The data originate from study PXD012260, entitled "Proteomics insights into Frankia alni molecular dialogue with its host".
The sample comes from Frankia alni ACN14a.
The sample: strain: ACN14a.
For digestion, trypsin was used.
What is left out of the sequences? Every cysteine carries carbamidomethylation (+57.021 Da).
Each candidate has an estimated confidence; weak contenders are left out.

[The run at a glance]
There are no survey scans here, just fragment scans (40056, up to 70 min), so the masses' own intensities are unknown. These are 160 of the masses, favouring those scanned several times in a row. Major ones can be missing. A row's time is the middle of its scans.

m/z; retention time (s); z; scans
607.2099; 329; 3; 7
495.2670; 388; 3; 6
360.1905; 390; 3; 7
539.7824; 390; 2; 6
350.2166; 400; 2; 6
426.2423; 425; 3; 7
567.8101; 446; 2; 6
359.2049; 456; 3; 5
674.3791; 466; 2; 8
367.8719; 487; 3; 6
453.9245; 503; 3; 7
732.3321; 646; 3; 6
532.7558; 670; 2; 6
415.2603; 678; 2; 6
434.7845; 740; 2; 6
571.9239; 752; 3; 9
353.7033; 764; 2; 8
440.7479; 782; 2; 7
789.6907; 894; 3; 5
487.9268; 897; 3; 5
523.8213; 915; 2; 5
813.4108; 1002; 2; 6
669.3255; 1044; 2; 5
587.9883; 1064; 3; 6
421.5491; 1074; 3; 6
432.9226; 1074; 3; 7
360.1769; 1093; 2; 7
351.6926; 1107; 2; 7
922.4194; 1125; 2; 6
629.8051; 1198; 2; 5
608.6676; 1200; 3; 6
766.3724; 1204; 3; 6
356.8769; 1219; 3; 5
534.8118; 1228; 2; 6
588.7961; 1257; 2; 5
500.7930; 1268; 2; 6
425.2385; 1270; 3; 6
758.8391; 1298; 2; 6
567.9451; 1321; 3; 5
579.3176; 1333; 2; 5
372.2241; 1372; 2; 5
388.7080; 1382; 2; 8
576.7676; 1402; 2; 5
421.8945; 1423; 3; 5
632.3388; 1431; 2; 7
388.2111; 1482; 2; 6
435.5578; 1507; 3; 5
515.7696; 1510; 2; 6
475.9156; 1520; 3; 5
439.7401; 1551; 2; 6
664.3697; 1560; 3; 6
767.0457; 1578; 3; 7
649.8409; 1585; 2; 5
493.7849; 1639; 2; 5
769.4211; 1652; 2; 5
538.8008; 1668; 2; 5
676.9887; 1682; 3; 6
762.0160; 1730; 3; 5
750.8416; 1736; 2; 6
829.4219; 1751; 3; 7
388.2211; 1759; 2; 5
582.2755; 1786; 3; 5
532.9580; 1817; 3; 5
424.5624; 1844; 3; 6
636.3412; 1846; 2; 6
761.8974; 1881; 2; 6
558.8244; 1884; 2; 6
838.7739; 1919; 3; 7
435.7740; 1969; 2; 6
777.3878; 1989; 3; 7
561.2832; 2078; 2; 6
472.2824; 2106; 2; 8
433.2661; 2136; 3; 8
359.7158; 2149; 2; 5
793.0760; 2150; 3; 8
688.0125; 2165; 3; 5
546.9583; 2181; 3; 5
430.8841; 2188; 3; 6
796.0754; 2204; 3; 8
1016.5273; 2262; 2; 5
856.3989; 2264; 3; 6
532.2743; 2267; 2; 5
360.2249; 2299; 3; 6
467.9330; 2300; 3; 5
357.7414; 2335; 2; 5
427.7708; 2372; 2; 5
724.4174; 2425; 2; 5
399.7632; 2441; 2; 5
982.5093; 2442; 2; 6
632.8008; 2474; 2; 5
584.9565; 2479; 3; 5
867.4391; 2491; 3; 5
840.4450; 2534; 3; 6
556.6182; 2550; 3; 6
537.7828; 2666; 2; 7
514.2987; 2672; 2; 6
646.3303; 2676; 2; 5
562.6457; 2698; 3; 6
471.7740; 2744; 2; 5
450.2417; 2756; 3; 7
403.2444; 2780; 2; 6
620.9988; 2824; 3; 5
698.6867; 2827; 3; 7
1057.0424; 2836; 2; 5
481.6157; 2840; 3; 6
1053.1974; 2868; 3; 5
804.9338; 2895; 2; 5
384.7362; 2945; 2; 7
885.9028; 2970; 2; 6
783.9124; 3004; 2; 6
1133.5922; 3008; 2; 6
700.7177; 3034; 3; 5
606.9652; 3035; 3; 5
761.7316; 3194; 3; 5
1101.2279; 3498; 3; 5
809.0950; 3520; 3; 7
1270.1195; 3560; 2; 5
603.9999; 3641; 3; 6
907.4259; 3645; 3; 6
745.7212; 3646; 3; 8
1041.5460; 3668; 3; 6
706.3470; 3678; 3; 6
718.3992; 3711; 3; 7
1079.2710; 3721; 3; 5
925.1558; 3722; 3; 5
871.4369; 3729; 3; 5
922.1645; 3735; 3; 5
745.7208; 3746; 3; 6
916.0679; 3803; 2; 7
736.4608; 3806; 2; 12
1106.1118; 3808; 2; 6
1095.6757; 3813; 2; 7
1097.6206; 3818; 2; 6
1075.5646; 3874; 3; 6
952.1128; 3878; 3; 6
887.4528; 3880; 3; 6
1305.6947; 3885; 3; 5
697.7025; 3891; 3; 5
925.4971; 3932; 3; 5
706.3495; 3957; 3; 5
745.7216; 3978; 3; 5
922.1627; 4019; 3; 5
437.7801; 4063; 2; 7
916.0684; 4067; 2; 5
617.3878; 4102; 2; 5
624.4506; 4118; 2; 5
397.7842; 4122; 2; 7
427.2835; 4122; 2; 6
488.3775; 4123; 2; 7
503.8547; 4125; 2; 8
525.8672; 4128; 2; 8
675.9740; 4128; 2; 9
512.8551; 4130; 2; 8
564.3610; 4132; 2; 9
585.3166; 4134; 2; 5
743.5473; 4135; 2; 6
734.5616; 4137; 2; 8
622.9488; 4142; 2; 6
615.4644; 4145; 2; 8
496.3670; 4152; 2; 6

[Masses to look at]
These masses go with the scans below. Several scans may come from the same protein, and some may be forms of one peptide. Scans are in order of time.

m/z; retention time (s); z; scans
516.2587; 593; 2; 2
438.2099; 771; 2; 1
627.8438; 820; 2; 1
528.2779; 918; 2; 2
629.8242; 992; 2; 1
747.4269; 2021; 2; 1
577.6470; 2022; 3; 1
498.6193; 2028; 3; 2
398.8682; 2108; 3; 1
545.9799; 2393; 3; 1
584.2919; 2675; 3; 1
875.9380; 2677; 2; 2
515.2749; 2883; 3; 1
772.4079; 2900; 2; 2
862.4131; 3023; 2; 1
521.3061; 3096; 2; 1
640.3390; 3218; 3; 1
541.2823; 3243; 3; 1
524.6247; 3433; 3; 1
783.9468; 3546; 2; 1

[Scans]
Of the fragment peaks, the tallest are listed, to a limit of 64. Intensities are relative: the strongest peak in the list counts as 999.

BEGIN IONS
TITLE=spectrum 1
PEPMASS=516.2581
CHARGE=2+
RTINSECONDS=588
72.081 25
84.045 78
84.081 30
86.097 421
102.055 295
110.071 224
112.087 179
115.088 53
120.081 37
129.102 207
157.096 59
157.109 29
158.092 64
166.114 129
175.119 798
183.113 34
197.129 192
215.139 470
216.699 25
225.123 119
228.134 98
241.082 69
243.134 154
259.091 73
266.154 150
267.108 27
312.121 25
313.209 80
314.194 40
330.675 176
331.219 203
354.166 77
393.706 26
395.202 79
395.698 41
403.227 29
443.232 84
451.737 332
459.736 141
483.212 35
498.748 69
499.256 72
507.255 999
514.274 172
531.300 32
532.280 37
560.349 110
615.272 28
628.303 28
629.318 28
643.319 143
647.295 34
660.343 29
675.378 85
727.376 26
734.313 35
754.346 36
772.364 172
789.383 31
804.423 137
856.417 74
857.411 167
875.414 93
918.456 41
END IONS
Peak assignments: E-H2O immonium at 84.045, L/I immonium at 86.097, a1 at 102.055, R-NH3 immonium at 112.087, y1-H2O at 157.109, y1-NH3 at 158.092, y1 at 175.119, a2 at 215.139, b2-H2O at 225.123, int EE-H2O at 241.082, b2 at 243.134, int EE at 259.091, y4^2 at 266.154, y2-H2O at 313.209, y2-NH3 at 314.194, y5^2 at 330.675, y2 at 331.219, b3-H2O at 354.166, y3-NH3 at 443.232, y7^2 at 451.737, b4-H2O at 483.212, precursor-H2O^2 at 507.255, y4-NH3 at 514.274, y4 at 531.300, y5-NH3 at 643.319, y5 at 660.343, y6-NH3 at 772.364, y6 at 789.383
Best hit: ELEEAERR
Reliability: 99%
Alternatives: none
Source protein: NADH-quinone oxidoreductase subunit H (nuoH, Q0RRW1)

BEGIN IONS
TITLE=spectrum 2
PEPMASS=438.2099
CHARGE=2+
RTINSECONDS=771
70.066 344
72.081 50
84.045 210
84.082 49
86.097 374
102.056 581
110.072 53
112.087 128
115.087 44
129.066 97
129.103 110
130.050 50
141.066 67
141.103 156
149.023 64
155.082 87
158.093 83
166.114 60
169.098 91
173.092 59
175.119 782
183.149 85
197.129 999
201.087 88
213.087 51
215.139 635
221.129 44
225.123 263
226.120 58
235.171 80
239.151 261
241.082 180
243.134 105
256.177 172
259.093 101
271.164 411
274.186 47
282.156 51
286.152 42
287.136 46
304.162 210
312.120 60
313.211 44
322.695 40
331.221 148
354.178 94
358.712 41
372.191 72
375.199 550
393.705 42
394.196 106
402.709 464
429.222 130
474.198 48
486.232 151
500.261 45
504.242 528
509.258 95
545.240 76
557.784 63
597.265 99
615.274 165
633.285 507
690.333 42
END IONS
Compared with scan 1, this peptide measures about 156.10 Da lighter. The peaks in common include scan 1's b2 and y1. Moved by the same mass: that scan's y4 to 375.199 (y3 here), y5 to 504.242 (y4 here), y6 to 633.285 (y5 here).
Peak assignments: E-H2O immonium at 84.045, L/I immonium at 86.097, a1 at 102.056, R-NH3 immonium at 112.087, y1-NH3 at 158.093, int EA-CO at 173.092, y1 at 175.119, int EA at 201.087, a2 at 215.139, b2-H2O at 225.123, int EE-H2O at 241.082, b2 at 243.134, int EE at 259.093, y2-H2O at 286.152, y2-NH3 at 287.136, y2 at 304.162, y3 at 375.199, y4-H2O at 486.232, y4 at 504.242, y5-H2O at 615.274, y5 at 633.285
Best hit: ELEEAER
Reliability: 99%
Alternatives: none
Source protein: NADH-quinone oxidoreductase subunit H (nuoH, Q0RRW1)

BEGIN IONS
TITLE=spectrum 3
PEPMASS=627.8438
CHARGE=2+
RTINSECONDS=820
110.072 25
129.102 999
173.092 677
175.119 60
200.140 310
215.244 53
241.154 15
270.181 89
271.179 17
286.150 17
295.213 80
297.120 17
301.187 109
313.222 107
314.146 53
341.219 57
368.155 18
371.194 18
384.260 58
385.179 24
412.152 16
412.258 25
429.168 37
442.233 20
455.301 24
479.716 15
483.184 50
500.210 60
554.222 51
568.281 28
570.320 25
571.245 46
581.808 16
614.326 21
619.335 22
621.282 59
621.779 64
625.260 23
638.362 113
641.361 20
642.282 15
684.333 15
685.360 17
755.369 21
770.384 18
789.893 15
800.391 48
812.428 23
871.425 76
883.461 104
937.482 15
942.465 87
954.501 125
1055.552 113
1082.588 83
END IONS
Peak assignments: y2 at 173.092, b2 at 200.140, int AAK at 271.179, b3-H2O at 295.213, y3 at 301.187, b3 at 313.222, int AGNA at 314.146, int LAAD at 371.194, b4 at 384.260, b10^2 at 442.233, b5 at 455.301, b6 at 570.320, b13-NH3^2 at 581.808, y7 at 614.326, precursor-NH3^2 at 619.335, b7 at 641.361, y8 at 685.360, y9 at 800.391, b9 at 812.428, y10 at 871.425, b10 at 883.461, b11-NH3 at 937.482, y11 at 942.465, b11 at 954.501, y12 at 1055.552, b12 at 1082.588
Best hit: AKLAADAGNAAKPG
Reliability: 99%
Alternatives: none
Source protein: YbjN domain-containing protein (FRAAL0949, Q0RS50)

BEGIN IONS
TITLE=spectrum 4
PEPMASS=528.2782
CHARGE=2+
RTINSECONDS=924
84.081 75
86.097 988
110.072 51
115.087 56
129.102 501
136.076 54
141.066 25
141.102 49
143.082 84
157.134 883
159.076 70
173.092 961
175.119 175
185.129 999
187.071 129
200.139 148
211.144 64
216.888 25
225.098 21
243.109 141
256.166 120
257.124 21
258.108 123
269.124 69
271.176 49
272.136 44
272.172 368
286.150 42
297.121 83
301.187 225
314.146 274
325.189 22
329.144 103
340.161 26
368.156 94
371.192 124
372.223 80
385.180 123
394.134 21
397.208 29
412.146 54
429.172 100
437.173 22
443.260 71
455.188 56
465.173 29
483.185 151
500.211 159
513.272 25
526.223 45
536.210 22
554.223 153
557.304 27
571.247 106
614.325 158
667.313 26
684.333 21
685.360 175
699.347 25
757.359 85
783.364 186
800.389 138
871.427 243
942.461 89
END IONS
Compared with scan 3, this peptide measures about 199.13 Da lighter. The peaks in common include scan 3's y2, y3, y7, y8, y9, y10 and y11. Moved by the same mass: that scan's b4 to 185.129 (b2 here), b5 to 256.166 (b3 here), b6 to 371.192 (b4 here), b10 to 684.333 (b8 here).
Peak assignments: K-NH3 immonium at 84.081, L/I immonium at 86.097, int AA-CO at 115.087, int AA at 143.082, a2 at 157.134, int AD-CO at 159.076, y2 at 173.092, b2 at 185.129, int AD at 187.071, int AK at 200.139, int AGN at 243.109, b3 at 256.166, int NAA at 257.124, int AAD at 258.108, int AAK at 271.176, y3 at 301.187, int AGNA at 314.146, int AADA at 329.144, b4 at 371.192, y4 at 372.223, y5 at 443.260, y6 at 557.304, y7 at 614.325, b8 at 684.333, y8 at 685.360, y9-NH3 at 783.364, y9 at 800.389, y10 at 871.427, y11 at 942.461
Best hit: LAADAGNAAKPG
Reliability: 99%
Alternatives: none
Source protein: YbjN domain-containing protein (FRAAL0949, Q0RS50)

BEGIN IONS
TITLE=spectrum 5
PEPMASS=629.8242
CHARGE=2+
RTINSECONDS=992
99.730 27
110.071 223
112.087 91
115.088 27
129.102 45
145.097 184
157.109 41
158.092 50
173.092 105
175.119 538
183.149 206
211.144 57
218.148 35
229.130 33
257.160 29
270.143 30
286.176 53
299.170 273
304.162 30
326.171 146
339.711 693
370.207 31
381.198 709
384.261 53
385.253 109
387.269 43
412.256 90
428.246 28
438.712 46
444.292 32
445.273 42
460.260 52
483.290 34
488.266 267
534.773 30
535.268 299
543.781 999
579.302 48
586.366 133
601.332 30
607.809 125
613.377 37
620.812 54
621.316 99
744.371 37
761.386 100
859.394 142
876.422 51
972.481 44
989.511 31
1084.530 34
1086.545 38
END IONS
Peak assignments: R-NH3 immonium at 112.087, a2 at 145.097, y1-H2O at 157.109, y1-NH3 at 158.092, b2 at 173.092, y1 at 175.119, int PI-CO at 183.149, int PI at 211.144, b3 at 270.143, y2 at 304.162, int PID at 326.171, y6^2 at 381.198, y7^2 at 438.712, y3 at 460.260, y9-H2O^2 at 534.773, y9-NH3^2 at 535.268, y9^2 at 543.781, y10^2 at 579.302, precursor-H2O^2 at 620.812, precursor-NH3^2 at 621.316, y6-NH3 at 744.371, y6 at 761.386, y7-NH3 at 859.394, y7 at 876.422, y8-NH3 at 972.481, y8 at 989.511, b10 at 1084.530, y9 at 1086.545
Best hit: TAPIDTAERER
Reliability: 99%
Alternatives: none
Source protein: YbjN domain-containing protein (FRAAL0949, Q0RS50)

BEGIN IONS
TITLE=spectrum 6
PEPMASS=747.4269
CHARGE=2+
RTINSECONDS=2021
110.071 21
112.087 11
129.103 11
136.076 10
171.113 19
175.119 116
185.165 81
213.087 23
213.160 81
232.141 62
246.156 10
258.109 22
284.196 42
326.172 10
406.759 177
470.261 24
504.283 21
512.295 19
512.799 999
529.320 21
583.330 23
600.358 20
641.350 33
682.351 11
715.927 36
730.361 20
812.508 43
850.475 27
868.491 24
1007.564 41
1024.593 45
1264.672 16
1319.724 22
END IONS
Peak assignments: R-NH3 immonium at 112.087, int VA at 171.113, y1 at 175.119, a2 at 185.165, int DP at 213.087, b2 at 213.160, int AAD at 258.109, b3 at 284.196, int PDL at 326.172, y7^2 at 406.759, b5 at 470.261, y9-NH3^2 at 504.283, y4-NH3 at 512.295, y9^2 at 512.799, y4 at 529.320, y5-NH3 at 583.330, y5 at 600.358, y12^2 at 641.350, y7 at 812.508, y9-NH3 at 1007.564, y9 at 1024.593, y12-NH3 at 1264.672, b13 at 1319.724
Best hit: LVAADPDLVAPTRR
Reliability: 99%
Alternatives: none
Source protein: Serine/threonine protein phosphatase (FRAAL0280, Q0RTY8)

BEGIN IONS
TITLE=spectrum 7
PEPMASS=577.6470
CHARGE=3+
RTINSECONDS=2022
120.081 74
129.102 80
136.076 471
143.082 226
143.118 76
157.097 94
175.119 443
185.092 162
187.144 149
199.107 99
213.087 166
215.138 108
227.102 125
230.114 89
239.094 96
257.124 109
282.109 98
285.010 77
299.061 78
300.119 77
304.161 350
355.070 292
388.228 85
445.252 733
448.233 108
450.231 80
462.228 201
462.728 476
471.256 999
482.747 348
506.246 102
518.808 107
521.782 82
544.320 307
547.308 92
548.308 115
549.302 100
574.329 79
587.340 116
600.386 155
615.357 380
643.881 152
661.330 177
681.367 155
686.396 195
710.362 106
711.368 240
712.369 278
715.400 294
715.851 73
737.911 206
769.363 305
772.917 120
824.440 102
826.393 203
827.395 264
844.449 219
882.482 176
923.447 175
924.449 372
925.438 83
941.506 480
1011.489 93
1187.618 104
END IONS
Peak assignments: Y immonium at 136.076, y1 at 175.119, b3 at 257.124, y4 at 388.228, y5 at 445.252, y6 at 544.320, y7 at 615.357, y13^2 at 681.367, y8 at 686.396, y14^2 at 737.911, b8 at 882.482, b11 at 1187.618
Best hit: AGQLLRDQYAAVGAAAR
Reliability: 99%
Alternatives: none
Source protein: Serine/threonine protein phosphatase (FRAAL0280, Q0RTY8)

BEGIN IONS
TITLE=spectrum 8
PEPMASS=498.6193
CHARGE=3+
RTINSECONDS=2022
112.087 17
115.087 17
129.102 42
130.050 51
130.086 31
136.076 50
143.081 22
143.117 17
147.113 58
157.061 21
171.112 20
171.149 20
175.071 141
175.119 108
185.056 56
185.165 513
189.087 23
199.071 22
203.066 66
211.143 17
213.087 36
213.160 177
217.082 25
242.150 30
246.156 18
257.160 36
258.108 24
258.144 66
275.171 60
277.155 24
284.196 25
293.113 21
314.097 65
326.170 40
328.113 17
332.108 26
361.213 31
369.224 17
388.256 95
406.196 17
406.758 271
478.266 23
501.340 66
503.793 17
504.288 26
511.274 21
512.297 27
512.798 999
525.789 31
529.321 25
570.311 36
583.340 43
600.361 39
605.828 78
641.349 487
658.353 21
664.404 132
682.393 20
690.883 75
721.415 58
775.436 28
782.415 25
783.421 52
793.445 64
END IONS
The same neutral mass as scan 6, at another charge and at about the same time. The peaks in common include scan 6's b2, b3, y1, y4, y5, y7^2, y9^2 and y12^2.
Peak assignments: R-NH3 immonium at 112.087, int AA-CO at 115.087, int AA at 143.081, int VA-CO at 143.117, int VA at 171.112, y1 at 175.119, a2 at 185.165, int DP at 213.087, b2 at 213.160, int VAA at 242.150, int AAD at 258.108, b3 at 284.196, int PDL at 326.170, int DPD at 328.113, y7^2 at 406.758, y9-H2O^2 at 503.793, y9-NH3^2 at 504.288, y4-NH3 at 512.297, y9^2 at 512.798, y4 at 529.321, y10^2 at 570.311, y5 at 600.361, y11^2 at 605.828, y12^2 at 641.349, y6-NH3 at 682.393, y13^2 at 690.883
Best hit: LVAADPDLVAPTRR
Reliability: 99%
Alternatives: none
Source protein: Serine/threonine protein phosphatase (FRAAL0280, Q0RTY8)
Likely also present: DSEYLLQK, 2+, precursor 498.26. Ions: y1 at 147.113, b2 at 203.066, y2 at 275.171, b3 at 332.108, y3 at 388.256, y4 at 501.340, y5 at 664.404, y6 at 793.445

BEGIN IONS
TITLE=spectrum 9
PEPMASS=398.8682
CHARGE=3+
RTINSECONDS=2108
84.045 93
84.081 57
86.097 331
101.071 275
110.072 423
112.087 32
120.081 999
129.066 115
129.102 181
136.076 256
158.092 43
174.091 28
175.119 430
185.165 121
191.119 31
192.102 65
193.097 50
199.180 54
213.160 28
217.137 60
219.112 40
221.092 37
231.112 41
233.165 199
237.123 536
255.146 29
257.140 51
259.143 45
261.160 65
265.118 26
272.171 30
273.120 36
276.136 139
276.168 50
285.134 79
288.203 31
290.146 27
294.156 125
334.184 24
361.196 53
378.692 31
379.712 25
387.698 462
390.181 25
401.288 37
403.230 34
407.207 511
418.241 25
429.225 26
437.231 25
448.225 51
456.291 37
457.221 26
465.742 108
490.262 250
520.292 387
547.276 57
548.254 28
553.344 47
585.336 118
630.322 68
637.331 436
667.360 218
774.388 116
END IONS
Peak assignments: L/I immonium at 86.097, H immonium at 110.072, R-NH3 immonium at 112.087, F immonium at 120.081, Y immonium at 136.076, y1-NH3 at 158.092, y1 at 175.119, int YG-CO at 193.097, int YG at 221.092, a2 at 237.123, int HF-CO at 257.140, b2 at 265.118, y2-NH3 at 273.120, int HF at 285.134, y2 at 290.146, int GVH at 294.156, y6-H2O^2 at 378.692, y6^2 at 387.698, y3 at 403.230, y7^2 at 437.231, int YGVH at 457.221, y8^2 at 465.742, y4 at 490.262, y9^2 at 547.276, y5 at 637.331, y6 at 774.388
Best hit: TYGVHFSIDR
Reliability: 99%
Alternatives: none
Source protein: YbjN domain-containing protein (FRAAL0949, Q0RS50)

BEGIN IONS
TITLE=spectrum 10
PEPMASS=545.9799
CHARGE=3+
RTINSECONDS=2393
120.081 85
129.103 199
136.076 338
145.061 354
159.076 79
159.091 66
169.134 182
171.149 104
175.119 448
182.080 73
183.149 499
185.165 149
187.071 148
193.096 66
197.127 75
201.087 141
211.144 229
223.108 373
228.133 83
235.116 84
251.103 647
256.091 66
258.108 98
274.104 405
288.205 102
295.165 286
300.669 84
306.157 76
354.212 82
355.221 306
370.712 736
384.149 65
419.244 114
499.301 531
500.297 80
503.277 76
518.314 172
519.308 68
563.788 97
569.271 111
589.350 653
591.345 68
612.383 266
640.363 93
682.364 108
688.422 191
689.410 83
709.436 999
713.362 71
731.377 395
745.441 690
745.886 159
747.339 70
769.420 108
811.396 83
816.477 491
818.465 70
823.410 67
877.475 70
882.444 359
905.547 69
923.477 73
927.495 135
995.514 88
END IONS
Peak assignments: y1 at 175.119, b6^2 at 300.669, y3-NH3 at 354.212, y7^2 at 355.221, y5 at 499.301, b5 at 503.277, y6 at 612.383, y7 at 709.436, b7-H2O at 713.362, b7 at 731.377, b8-NH3 at 811.396, precursor^2 at 818.465, y9 at 905.547, b9 at 927.495
Best hit: SKVTSPMPVPLGAPVR
Reliability: 90%
Alternatives: none
Source protein: FHA domain-containing protein (FRAAL6750, Q0RB15)
Likely also present: SGEAGVAVLMR, 2+, precursor 545.29. Ions: b2 at 145.061, b3 at 274.104, y2 at 306.157, y3 at 419.244, y4 at 518.314, y5 at 589.350, y6 at 688.422, y7 at 745.441, y8 at 816.477

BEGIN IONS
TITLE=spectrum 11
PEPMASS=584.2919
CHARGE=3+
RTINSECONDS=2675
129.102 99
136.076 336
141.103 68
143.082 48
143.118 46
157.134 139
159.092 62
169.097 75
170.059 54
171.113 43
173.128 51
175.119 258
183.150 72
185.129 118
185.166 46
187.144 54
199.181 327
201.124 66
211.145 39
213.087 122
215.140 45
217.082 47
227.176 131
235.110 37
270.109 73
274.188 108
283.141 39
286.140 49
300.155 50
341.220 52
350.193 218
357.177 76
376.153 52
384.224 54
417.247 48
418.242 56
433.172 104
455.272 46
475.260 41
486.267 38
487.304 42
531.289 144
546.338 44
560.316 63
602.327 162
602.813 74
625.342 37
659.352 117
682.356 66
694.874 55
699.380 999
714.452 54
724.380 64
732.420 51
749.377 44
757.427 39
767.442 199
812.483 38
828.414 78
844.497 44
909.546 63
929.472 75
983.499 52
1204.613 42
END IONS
Peak assignments: Y immonium at 136.076, int PA-CO at 141.103, int PA at 169.097, y1 at 175.119, a2 at 199.181, int PD at 213.087, b2 at 227.176, int GPD at 270.109, int PAN at 283.141, y6^2 at 350.193, int NLE at 357.177, int PDY at 376.153, y3 at 417.247, int YGPD at 433.172, y4 at 531.289, y5 at 602.327, y6-NH3 at 682.356, y6 at 699.380, y7 at 828.414, y8 at 929.472
Best hit: IIYGPDYTEPANLER
Reliability: 99%
Alternatives: none
Source protein: Serine/threonine protein phosphatase (FRAAL0280, Q0RTY8)

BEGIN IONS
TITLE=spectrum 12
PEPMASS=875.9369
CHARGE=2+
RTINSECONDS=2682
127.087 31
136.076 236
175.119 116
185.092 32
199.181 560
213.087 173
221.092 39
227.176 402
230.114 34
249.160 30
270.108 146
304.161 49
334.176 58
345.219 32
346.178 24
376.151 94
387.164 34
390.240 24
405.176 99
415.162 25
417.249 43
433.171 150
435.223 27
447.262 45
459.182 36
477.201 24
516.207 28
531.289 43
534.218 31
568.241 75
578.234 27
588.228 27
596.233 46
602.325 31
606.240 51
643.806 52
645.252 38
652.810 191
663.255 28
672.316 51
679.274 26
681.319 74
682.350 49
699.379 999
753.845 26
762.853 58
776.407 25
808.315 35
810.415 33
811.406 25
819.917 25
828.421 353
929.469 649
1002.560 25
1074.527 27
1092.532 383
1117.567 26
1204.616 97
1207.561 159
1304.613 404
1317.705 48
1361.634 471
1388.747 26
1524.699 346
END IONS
The same neutral mass as scan 11, at another charge and at about the same time. The peaks in common include scan 11's b2, y1, y3, y4, y5, y6, y7 and y8.
Peak assignments: Y immonium at 136.076, y1 at 175.119, int PD-CO at 185.092, a2 at 199.181, int PD at 213.087, int YG at 221.092, b2 at 227.176, int GPD at 270.108, y2 at 304.161, int IYG at 334.176, int PDY at 376.151, b3 at 390.240, y3 at 417.249, int YGPD at 433.171, b4 at 447.262, int PDYT at 477.201, y4 at 531.289, y5 at 602.325, int PDYTE at 606.240, y11-H2O^2 at 643.806, y11^2 at 652.810, y12-H2O^2 at 672.316, y12^2 at 681.319, y6-NH3 at 682.350, y6 at 699.379, y13-H2O^2 at 753.845, y13^2 at 762.853, y7-H2O at 810.415, y7 at 828.421, y8 at 929.469, y9-H2O at 1074.527, y9 at 1092.532, y10 at 1207.561, y11 at 1304.613, y12 at 1361.634, y13 at 1524.699
Best hit: IIYGPDYTEPANLER
Reliability: 99%
Alternatives: none
Source protein: Serine/threonine protein phosphatase (FRAAL0280, Q0RTY8)

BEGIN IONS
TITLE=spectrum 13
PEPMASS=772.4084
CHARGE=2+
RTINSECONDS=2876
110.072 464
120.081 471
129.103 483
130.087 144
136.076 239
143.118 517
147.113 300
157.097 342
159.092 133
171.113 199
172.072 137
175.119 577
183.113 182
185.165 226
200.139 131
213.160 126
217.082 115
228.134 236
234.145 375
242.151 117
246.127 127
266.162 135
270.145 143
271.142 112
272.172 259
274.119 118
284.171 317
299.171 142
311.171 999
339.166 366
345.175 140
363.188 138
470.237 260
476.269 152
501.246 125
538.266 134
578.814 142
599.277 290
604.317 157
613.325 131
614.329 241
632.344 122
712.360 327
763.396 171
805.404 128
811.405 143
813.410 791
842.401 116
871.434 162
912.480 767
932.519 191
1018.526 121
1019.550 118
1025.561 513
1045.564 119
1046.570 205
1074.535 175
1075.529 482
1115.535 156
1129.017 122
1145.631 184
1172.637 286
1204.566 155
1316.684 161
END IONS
Peak assignments: H immonium at 110.072, F immonium at 120.081, a2 at 129.103, y1-NH3 at 130.087, y1 at 147.113, b2 at 157.097, int LV-CO at 185.165, a3 at 200.139, int LV at 213.160, b3 at 228.134, y2-H2O at 266.162, y2 at 284.171, y4 at 470.237, b6-H2O at 501.246, y5 at 599.277, b7-H2O at 614.329, b7 at 632.344, y6 at 712.360, precursor-H2O^2 at 763.396, y7 at 813.410, y8 at 912.480, y9 at 1025.561, y10 at 1172.637, y12 at 1316.684
Best hit: VGAGSFLVTLEGEHK
Reliability: 99%
Alternatives: none
Source protein: YbjN domain-containing protein (FRAAL0949, Q0RS50)

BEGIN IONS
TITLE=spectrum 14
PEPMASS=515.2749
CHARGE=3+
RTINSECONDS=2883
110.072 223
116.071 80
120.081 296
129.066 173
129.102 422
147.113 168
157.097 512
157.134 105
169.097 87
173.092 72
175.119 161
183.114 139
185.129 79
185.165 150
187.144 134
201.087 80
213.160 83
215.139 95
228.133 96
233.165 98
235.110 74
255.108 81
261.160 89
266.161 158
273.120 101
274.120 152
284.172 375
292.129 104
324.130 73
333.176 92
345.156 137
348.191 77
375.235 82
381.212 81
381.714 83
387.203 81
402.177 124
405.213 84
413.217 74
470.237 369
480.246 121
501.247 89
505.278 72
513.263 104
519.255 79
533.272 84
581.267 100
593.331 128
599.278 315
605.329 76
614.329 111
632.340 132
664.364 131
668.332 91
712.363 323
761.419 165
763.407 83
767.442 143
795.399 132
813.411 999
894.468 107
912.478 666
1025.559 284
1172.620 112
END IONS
The same neutral mass as scan 13, at another charge and at about the same time. Shared peaks include that scan's y1, y2, y4, y5, y6, y7, y8 and y9.
Peak assignments: H immonium at 110.072, F immonium at 120.081, int GA at 129.066, a2 at 129.102, y1 at 147.113, b2 at 157.097, int LV-CO at 185.165, int TL-CO at 187.144, int LV at 213.160, int TL at 215.139, b3 at 228.133, int FL-CO at 233.165, int SF at 235.110, int FL at 261.160, y2-H2O at 266.161, int GAGS at 273.120, int GSF-H2O at 274.120, y2 at 284.172, int GSF at 292.129, int GEH at 324.130, int SFL at 348.191, int GSFL at 405.213, y3 at 413.217, y4 at 470.237, b6-H2O at 501.247, b6 at 519.255, y5-H2O at 581.267, y5 at 599.278, b7-H2O at 614.329, b7 at 632.340, y6 at 712.363, y7-H2O at 795.399, y7 at 813.411, y8-H2O at 894.468, y8 at 912.478, y9 at 1025.559
Best hit: VGAGSFLVTLEGEHK
Reliability: 99%
Alternatives: none
Source protein: YbjN domain-containing protein (FRAAL0949, Q0RS50)

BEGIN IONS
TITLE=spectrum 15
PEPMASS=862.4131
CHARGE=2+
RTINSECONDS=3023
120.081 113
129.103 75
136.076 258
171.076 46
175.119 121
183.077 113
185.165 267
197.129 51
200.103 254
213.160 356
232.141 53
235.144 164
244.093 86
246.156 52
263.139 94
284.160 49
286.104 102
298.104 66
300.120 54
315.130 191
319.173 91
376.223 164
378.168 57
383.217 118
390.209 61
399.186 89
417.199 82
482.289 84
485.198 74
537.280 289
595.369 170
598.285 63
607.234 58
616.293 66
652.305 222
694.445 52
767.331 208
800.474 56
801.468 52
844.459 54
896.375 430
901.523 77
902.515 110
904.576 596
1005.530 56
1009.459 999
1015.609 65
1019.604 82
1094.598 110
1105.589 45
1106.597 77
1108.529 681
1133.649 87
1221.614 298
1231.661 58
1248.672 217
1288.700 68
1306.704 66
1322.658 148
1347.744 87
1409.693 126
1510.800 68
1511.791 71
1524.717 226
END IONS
Peak assignments: F immonium at 120.081, y1 at 175.119, b2-NH3 at 183.077, int LV-CO at 185.165, b2 at 200.103, int LV at 213.160, y2 at 232.141, int QD at 244.093, b3-NH3 at 298.104, b3 at 315.130, y3 at 319.173, y4 at 390.209, int DSTL at 417.199, b5-H2O at 485.198, y5 at 537.280, b6-H2O at 598.285, b6 at 616.293, y6 at 652.305, y7 at 767.331, y8 at 896.375, y9 at 1009.459, y10 at 1108.529, y11 at 1221.614, y12 at 1322.658, y13 at 1409.693, y14 at 1524.717
Best hit: AQDSTLVLEDDFASGR
Reliability: 99%
Alternatives: none
Source protein: FHA domain-containing protein (FRAAL6750, Q0RB15)

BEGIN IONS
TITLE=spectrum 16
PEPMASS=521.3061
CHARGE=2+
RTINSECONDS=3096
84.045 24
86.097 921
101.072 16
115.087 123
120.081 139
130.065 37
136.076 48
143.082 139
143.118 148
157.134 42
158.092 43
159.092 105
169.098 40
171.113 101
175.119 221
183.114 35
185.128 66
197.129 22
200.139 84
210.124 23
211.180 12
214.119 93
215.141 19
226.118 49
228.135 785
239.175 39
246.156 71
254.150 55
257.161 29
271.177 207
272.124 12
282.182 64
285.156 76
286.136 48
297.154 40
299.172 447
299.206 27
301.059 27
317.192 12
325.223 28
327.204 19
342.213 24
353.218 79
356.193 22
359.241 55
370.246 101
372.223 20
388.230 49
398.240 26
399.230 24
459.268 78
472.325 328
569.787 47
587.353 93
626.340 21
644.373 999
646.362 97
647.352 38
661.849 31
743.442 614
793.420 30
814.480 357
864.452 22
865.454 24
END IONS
Peak assignments: L/I immonium at 86.097, int GL-CO at 143.118, int LA-CO at 157.134, y1-NH3 at 158.092, int GL at 171.113, y1 at 175.119, int LA at 185.128, a3 at 200.139, b3-H2O at 210.124, b3 at 228.135, y2 at 246.156, a4 at 271.177, int VGD at 272.124, b4 at 299.172, y3-NH3 at 342.213, y3 at 359.241, a5 at 370.246, y7^2 at 372.223, b5 at 398.240, y8-NH3^2 at 399.230, y4 at 472.325, y5 at 587.353, y6 at 644.373, y7 at 743.442, y8 at 814.480
Best hit: GGLAVGDLLAR
Reliability: 99%
Alternatives: none
Source protein: Serine/threonine protein phosphatase (FRAAL0280, Q0RTY8)
Likely also present: AAAAADPQAFWAAAAR, 3+, precursor 520.26. Ions: b2 at 143.082, b3 at 214.119, b4 at 285.156, y3 at 317.192, b5 at 356.193, y4 at 388.230, y5 at 459.268

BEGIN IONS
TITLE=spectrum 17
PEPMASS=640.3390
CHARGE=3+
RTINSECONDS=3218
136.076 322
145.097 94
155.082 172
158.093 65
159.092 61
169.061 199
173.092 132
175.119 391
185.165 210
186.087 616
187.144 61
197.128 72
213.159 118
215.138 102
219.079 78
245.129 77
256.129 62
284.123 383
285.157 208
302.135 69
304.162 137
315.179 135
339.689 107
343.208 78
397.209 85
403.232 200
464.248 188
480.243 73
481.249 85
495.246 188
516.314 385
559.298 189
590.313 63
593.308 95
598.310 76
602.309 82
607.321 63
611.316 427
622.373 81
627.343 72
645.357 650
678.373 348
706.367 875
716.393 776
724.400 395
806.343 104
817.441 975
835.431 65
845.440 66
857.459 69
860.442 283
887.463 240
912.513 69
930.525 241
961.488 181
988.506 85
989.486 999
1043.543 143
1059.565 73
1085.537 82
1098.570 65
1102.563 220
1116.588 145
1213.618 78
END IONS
Peak assignments: int TA-CO at 145.097, int PG at 155.082, b3^2 at 158.093, int TA at 173.092, y1 at 175.119, int LV-CO at 185.165, int LT-CO at 187.144, int LT-H2O at 197.128, int LV at 213.159, int LT at 215.138, int PF at 245.129, int PGE at 284.123, int TAE at 302.135, y2 at 304.162, b3 at 315.179, int PGEL at 397.209, y3 at 403.232, b9^2 at 495.246, y4 at 516.314, b5 at 559.298, b11-H2O^2 at 593.308, b11^2 at 602.309, y11^2 at 607.321, y5-H2O at 627.343, y5 at 645.357, a6 at 678.373, b6 at 706.367, y6 at 716.393, y7 at 817.441, b8 at 860.442, y8-H2O at 912.513, y8 at 930.525, a9 at 961.488, b9 at 989.486, y9 at 1059.565, b10-NH3 at 1085.537, y10-H2O at 1098.570, b10 at 1102.563, y10 at 1116.588
Best hit: TGRPFFPGELTAELVER
Reliability: 99%
Alternatives: none
Source protein: Serine/threonine protein phosphatase (FRAAL0280, Q0RTY8)

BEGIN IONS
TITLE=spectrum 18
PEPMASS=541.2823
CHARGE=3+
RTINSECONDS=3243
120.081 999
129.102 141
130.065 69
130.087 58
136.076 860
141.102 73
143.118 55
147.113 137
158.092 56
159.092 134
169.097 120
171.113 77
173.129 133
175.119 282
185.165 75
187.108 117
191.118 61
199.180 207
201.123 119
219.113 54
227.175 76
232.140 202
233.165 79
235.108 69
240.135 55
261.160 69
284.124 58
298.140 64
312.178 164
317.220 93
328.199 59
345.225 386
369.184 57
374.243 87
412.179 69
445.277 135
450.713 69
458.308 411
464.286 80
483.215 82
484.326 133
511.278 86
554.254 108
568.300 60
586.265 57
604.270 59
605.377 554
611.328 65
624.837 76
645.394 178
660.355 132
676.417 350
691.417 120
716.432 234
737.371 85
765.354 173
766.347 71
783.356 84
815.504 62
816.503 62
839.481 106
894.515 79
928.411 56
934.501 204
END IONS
Peak assignments: F immonium at 120.081, Y immonium at 136.076, a2 at 141.102, int LG-CO at 143.118, y1-NH3 at 158.092, b2 at 169.097, int LG at 171.113, y1 at 175.119, int AF-CO at 191.118, int LL-CO at 199.180, int AF at 219.113, int LL at 227.175, y2 at 232.140, int FL-CO at 233.165, int YA at 235.108, b3 at 240.135, int FL at 261.160, int PAE at 298.140, y3-NH3 at 328.199, y3 at 345.225, y4 at 458.308, b5 at 483.215, b6 at 554.254, y5 at 605.377, y6 at 676.417, b9-H2O at 765.354, b9 at 783.356, y7 at 839.481, b10-H2O at 928.411
Best hit: APAENAAGTYAFLLGR
Reliability: 99%
Alternatives: none
Source protein: YbjN domain-containing protein (FRAAL0949, Q0RS50)
Likely also present: QTAMTAVTVASLAGGLK, 3+, precursor 540.30. Ions: y1 at 147.113, y3 at 317.220, y4 at 374.243, y5 at 445.277, y7 at 645.394, y8 at 716.432, y9 at 815.504

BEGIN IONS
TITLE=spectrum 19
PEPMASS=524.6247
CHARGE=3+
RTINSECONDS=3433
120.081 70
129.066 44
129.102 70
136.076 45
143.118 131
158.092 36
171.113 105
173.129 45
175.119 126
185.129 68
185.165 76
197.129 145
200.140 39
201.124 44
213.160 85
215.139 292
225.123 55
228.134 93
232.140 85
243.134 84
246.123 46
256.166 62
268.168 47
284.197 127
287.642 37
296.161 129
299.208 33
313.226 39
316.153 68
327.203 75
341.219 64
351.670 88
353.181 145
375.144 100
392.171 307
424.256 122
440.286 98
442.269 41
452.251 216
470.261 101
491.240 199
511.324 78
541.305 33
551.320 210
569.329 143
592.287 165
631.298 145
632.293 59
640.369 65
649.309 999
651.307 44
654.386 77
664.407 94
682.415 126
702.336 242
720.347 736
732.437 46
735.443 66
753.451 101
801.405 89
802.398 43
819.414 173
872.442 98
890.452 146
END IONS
Peak assignments: int AG at 129.066, int AV-CO at 143.118, y1-NH3 at 158.092, int AV at 171.113, int TV-CO at 173.129, y1 at 175.119, int LA at 185.129, int VL-CO at 185.165, int TV at 201.124, int VL at 213.160, a2 at 215.139, b2-H2O at 225.123, int AGV at 228.134, y2 at 232.140, b2 at 243.134, y4^2 at 246.123, int GVV at 256.166, int VLA at 284.197, y5-H2O^2 at 287.642, b3-H2O at 296.161, y6-H2O^2 at 316.153, int AGVV at 327.203, int LAGV at 341.219, y7-H2O^2 at 351.670, b4-H2O at 353.181, y3-NH3 at 375.144, y3 at 392.171, a5 at 442.269, b5-H2O at 452.251, b5 at 470.261, y4 at 491.240, b6-H2O at 551.320, b6 at 569.329, y5 at 592.287, y6-H2O at 631.298, y6 at 649.309, b7-H2O at 664.407, b7 at 682.415, y7-H2O at 702.336, y7 at 720.347, b8-H2O at 735.443, b8 at 753.451, y8-H2O at 801.405, y8 at 819.414, y9-H2O at 872.442, y9 at 890.452
Best hit: ELAGVVLAVAGTVCGR
Reliability: 99%
Alternatives: none
Source protein: Conserved integral membrane protein (FRAAL5339, Q0REY0)

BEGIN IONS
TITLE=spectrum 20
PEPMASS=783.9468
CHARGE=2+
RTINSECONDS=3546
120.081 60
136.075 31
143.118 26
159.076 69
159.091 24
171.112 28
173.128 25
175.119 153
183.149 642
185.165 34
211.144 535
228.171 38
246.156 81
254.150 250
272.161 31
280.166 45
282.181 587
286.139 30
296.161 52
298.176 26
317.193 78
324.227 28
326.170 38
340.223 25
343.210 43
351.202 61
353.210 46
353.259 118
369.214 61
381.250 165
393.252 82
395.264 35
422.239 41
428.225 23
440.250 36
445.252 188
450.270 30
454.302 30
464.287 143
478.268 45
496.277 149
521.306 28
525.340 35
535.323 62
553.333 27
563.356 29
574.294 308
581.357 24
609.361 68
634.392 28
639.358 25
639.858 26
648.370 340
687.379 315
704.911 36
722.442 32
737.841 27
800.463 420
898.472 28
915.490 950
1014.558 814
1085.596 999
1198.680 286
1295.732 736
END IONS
Peak assignments: int AV-CO at 143.118, b2 at 159.076, int AV at 171.112, y1 at 175.119, int LP-CO at 183.149, int LP at 211.144, y2 at 246.156, b3-H2O at 254.150, b3 at 272.161, int SLP-H2O at 280.166, int PLA at 282.181, int AVD at 286.139, int SLP at 298.176, y3 at 317.193, int LPL at 324.227, b4-H2O at 351.202, b4 at 369.214, int PLAV at 381.250, int LPLA at 395.264, y4-NH3 at 428.225, y4 at 445.252, b5-H2O at 464.287, int PLAVD at 496.277, a6 at 525.340, b6-H2O at 535.323, b6 at 553.333, y5 at 574.294, int PLAVDL at 609.361, b7-H2O at 634.392, y12-NH3^2 at 639.858, y12^2 at 648.370, y6 at 687.379, y13^2 at 704.911, y7 at 800.463, y8 at 915.490, y9 at 1014.558, y10 at 1085.596, y11 at 1198.680, y12 at 1295.732
Best hit: ASLPLAVDLLEQAAR
Reliability: 99%
Alternatives: none
Source protein: Serine/threonine protein phosphatase (FRAAL0280, Q0RTY8)

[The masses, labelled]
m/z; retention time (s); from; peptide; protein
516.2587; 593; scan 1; ELEEAERR; nuoH
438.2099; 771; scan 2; ELEEAER; nuoH
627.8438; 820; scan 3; AKLAADAGNAAKPG; YbjN domain-containing protein (Q0RS50)
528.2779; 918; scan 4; LAADAGNAAKPG; YbjN domain-containing protein (Q0RS50)
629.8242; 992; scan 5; TAPIDTAERER; YbjN domain-containing protein (Q0RS50)
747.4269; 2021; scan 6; LVAADPDLVAPTRR; Serine/threonine protein phosphatase (Q0RTY8)
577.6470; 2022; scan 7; AGQLLRDQYAAVGAAAR; Serine/threonine protein phosphatase (Q0RTY8)
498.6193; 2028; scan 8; LVAADPDLVAPTRR; Serine/threonine protein phosphatase (Q0RTY8)
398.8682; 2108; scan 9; TYGVHFSIDR; YbjN domain-containing protein (Q0RS50)
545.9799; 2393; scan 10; SKVTSPMPVPLGAPVR; FHA domain-containing protein (Q0RB15)
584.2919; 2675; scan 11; IIYGPDYTEPANLER; Serine/threonine protein phosphatase (Q0RTY8)
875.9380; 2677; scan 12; IIYGPDYTEPANLER; Serine/threonine protein phosphatase (Q0RTY8)
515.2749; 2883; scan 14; VGAGSFLVTLEGEHK; YbjN domain-containing protein (Q0RS50)
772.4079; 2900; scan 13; VGAGSFLVTLEGEHK; YbjN domain-containing protein (Q0RS50)
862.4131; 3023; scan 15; AQDSTLVLEDDFASGR; FHA domain-containing protein (Q0RB15)
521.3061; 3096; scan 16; GGLAVGDLLAR; Serine/threonine protein phosphatase (Q0RTY8)
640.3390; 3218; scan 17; TGRPFFPGELTAELVER; Serine/threonine protein phosphatase (Q0RTY8)
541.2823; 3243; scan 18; APAENAAGTYAFLLGR; YbjN domain-containing protein (Q0RS50)
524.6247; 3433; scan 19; ELAGVVLAVAGTVCGR; Conserved integral membrane protein (Q0REY0)
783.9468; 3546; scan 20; ASLPLAVDLLEQAAR; Serine/threonine protein phosphatase (Q0RTY8)

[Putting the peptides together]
- Scans 1 and 2: 2 peptides of NADH-quinone oxidoreductase subunit H (nuoH, Q0RRW1). These scans cover residues 392-399 of its 449 residues.
- Scans 3, 4, 5, 9, 13, 14 and 18: 6 peptides of YbjN domain-containing protein (FRAAL0949, Q0RS50). These scans cover residues 2-12, 31-45, 68-83, 87-96 and 151-164 of its 164 residues.
- Scans 6, 7, 8, 11, 12, 16, 17 and 20: 6 peptides of Serine/threonine protein phosphatase (FRAAL0280, Q0RTY8). These scans cover residues 611-627, 659-701, 759-772 and 831-845 of its 900 residues.
- Scans 10 and 15: 2 peptides of FHA domain-containing protein (FRAAL6750, Q0RB15). These scans cover residues 98-113 and 140-155 of its 165 residues.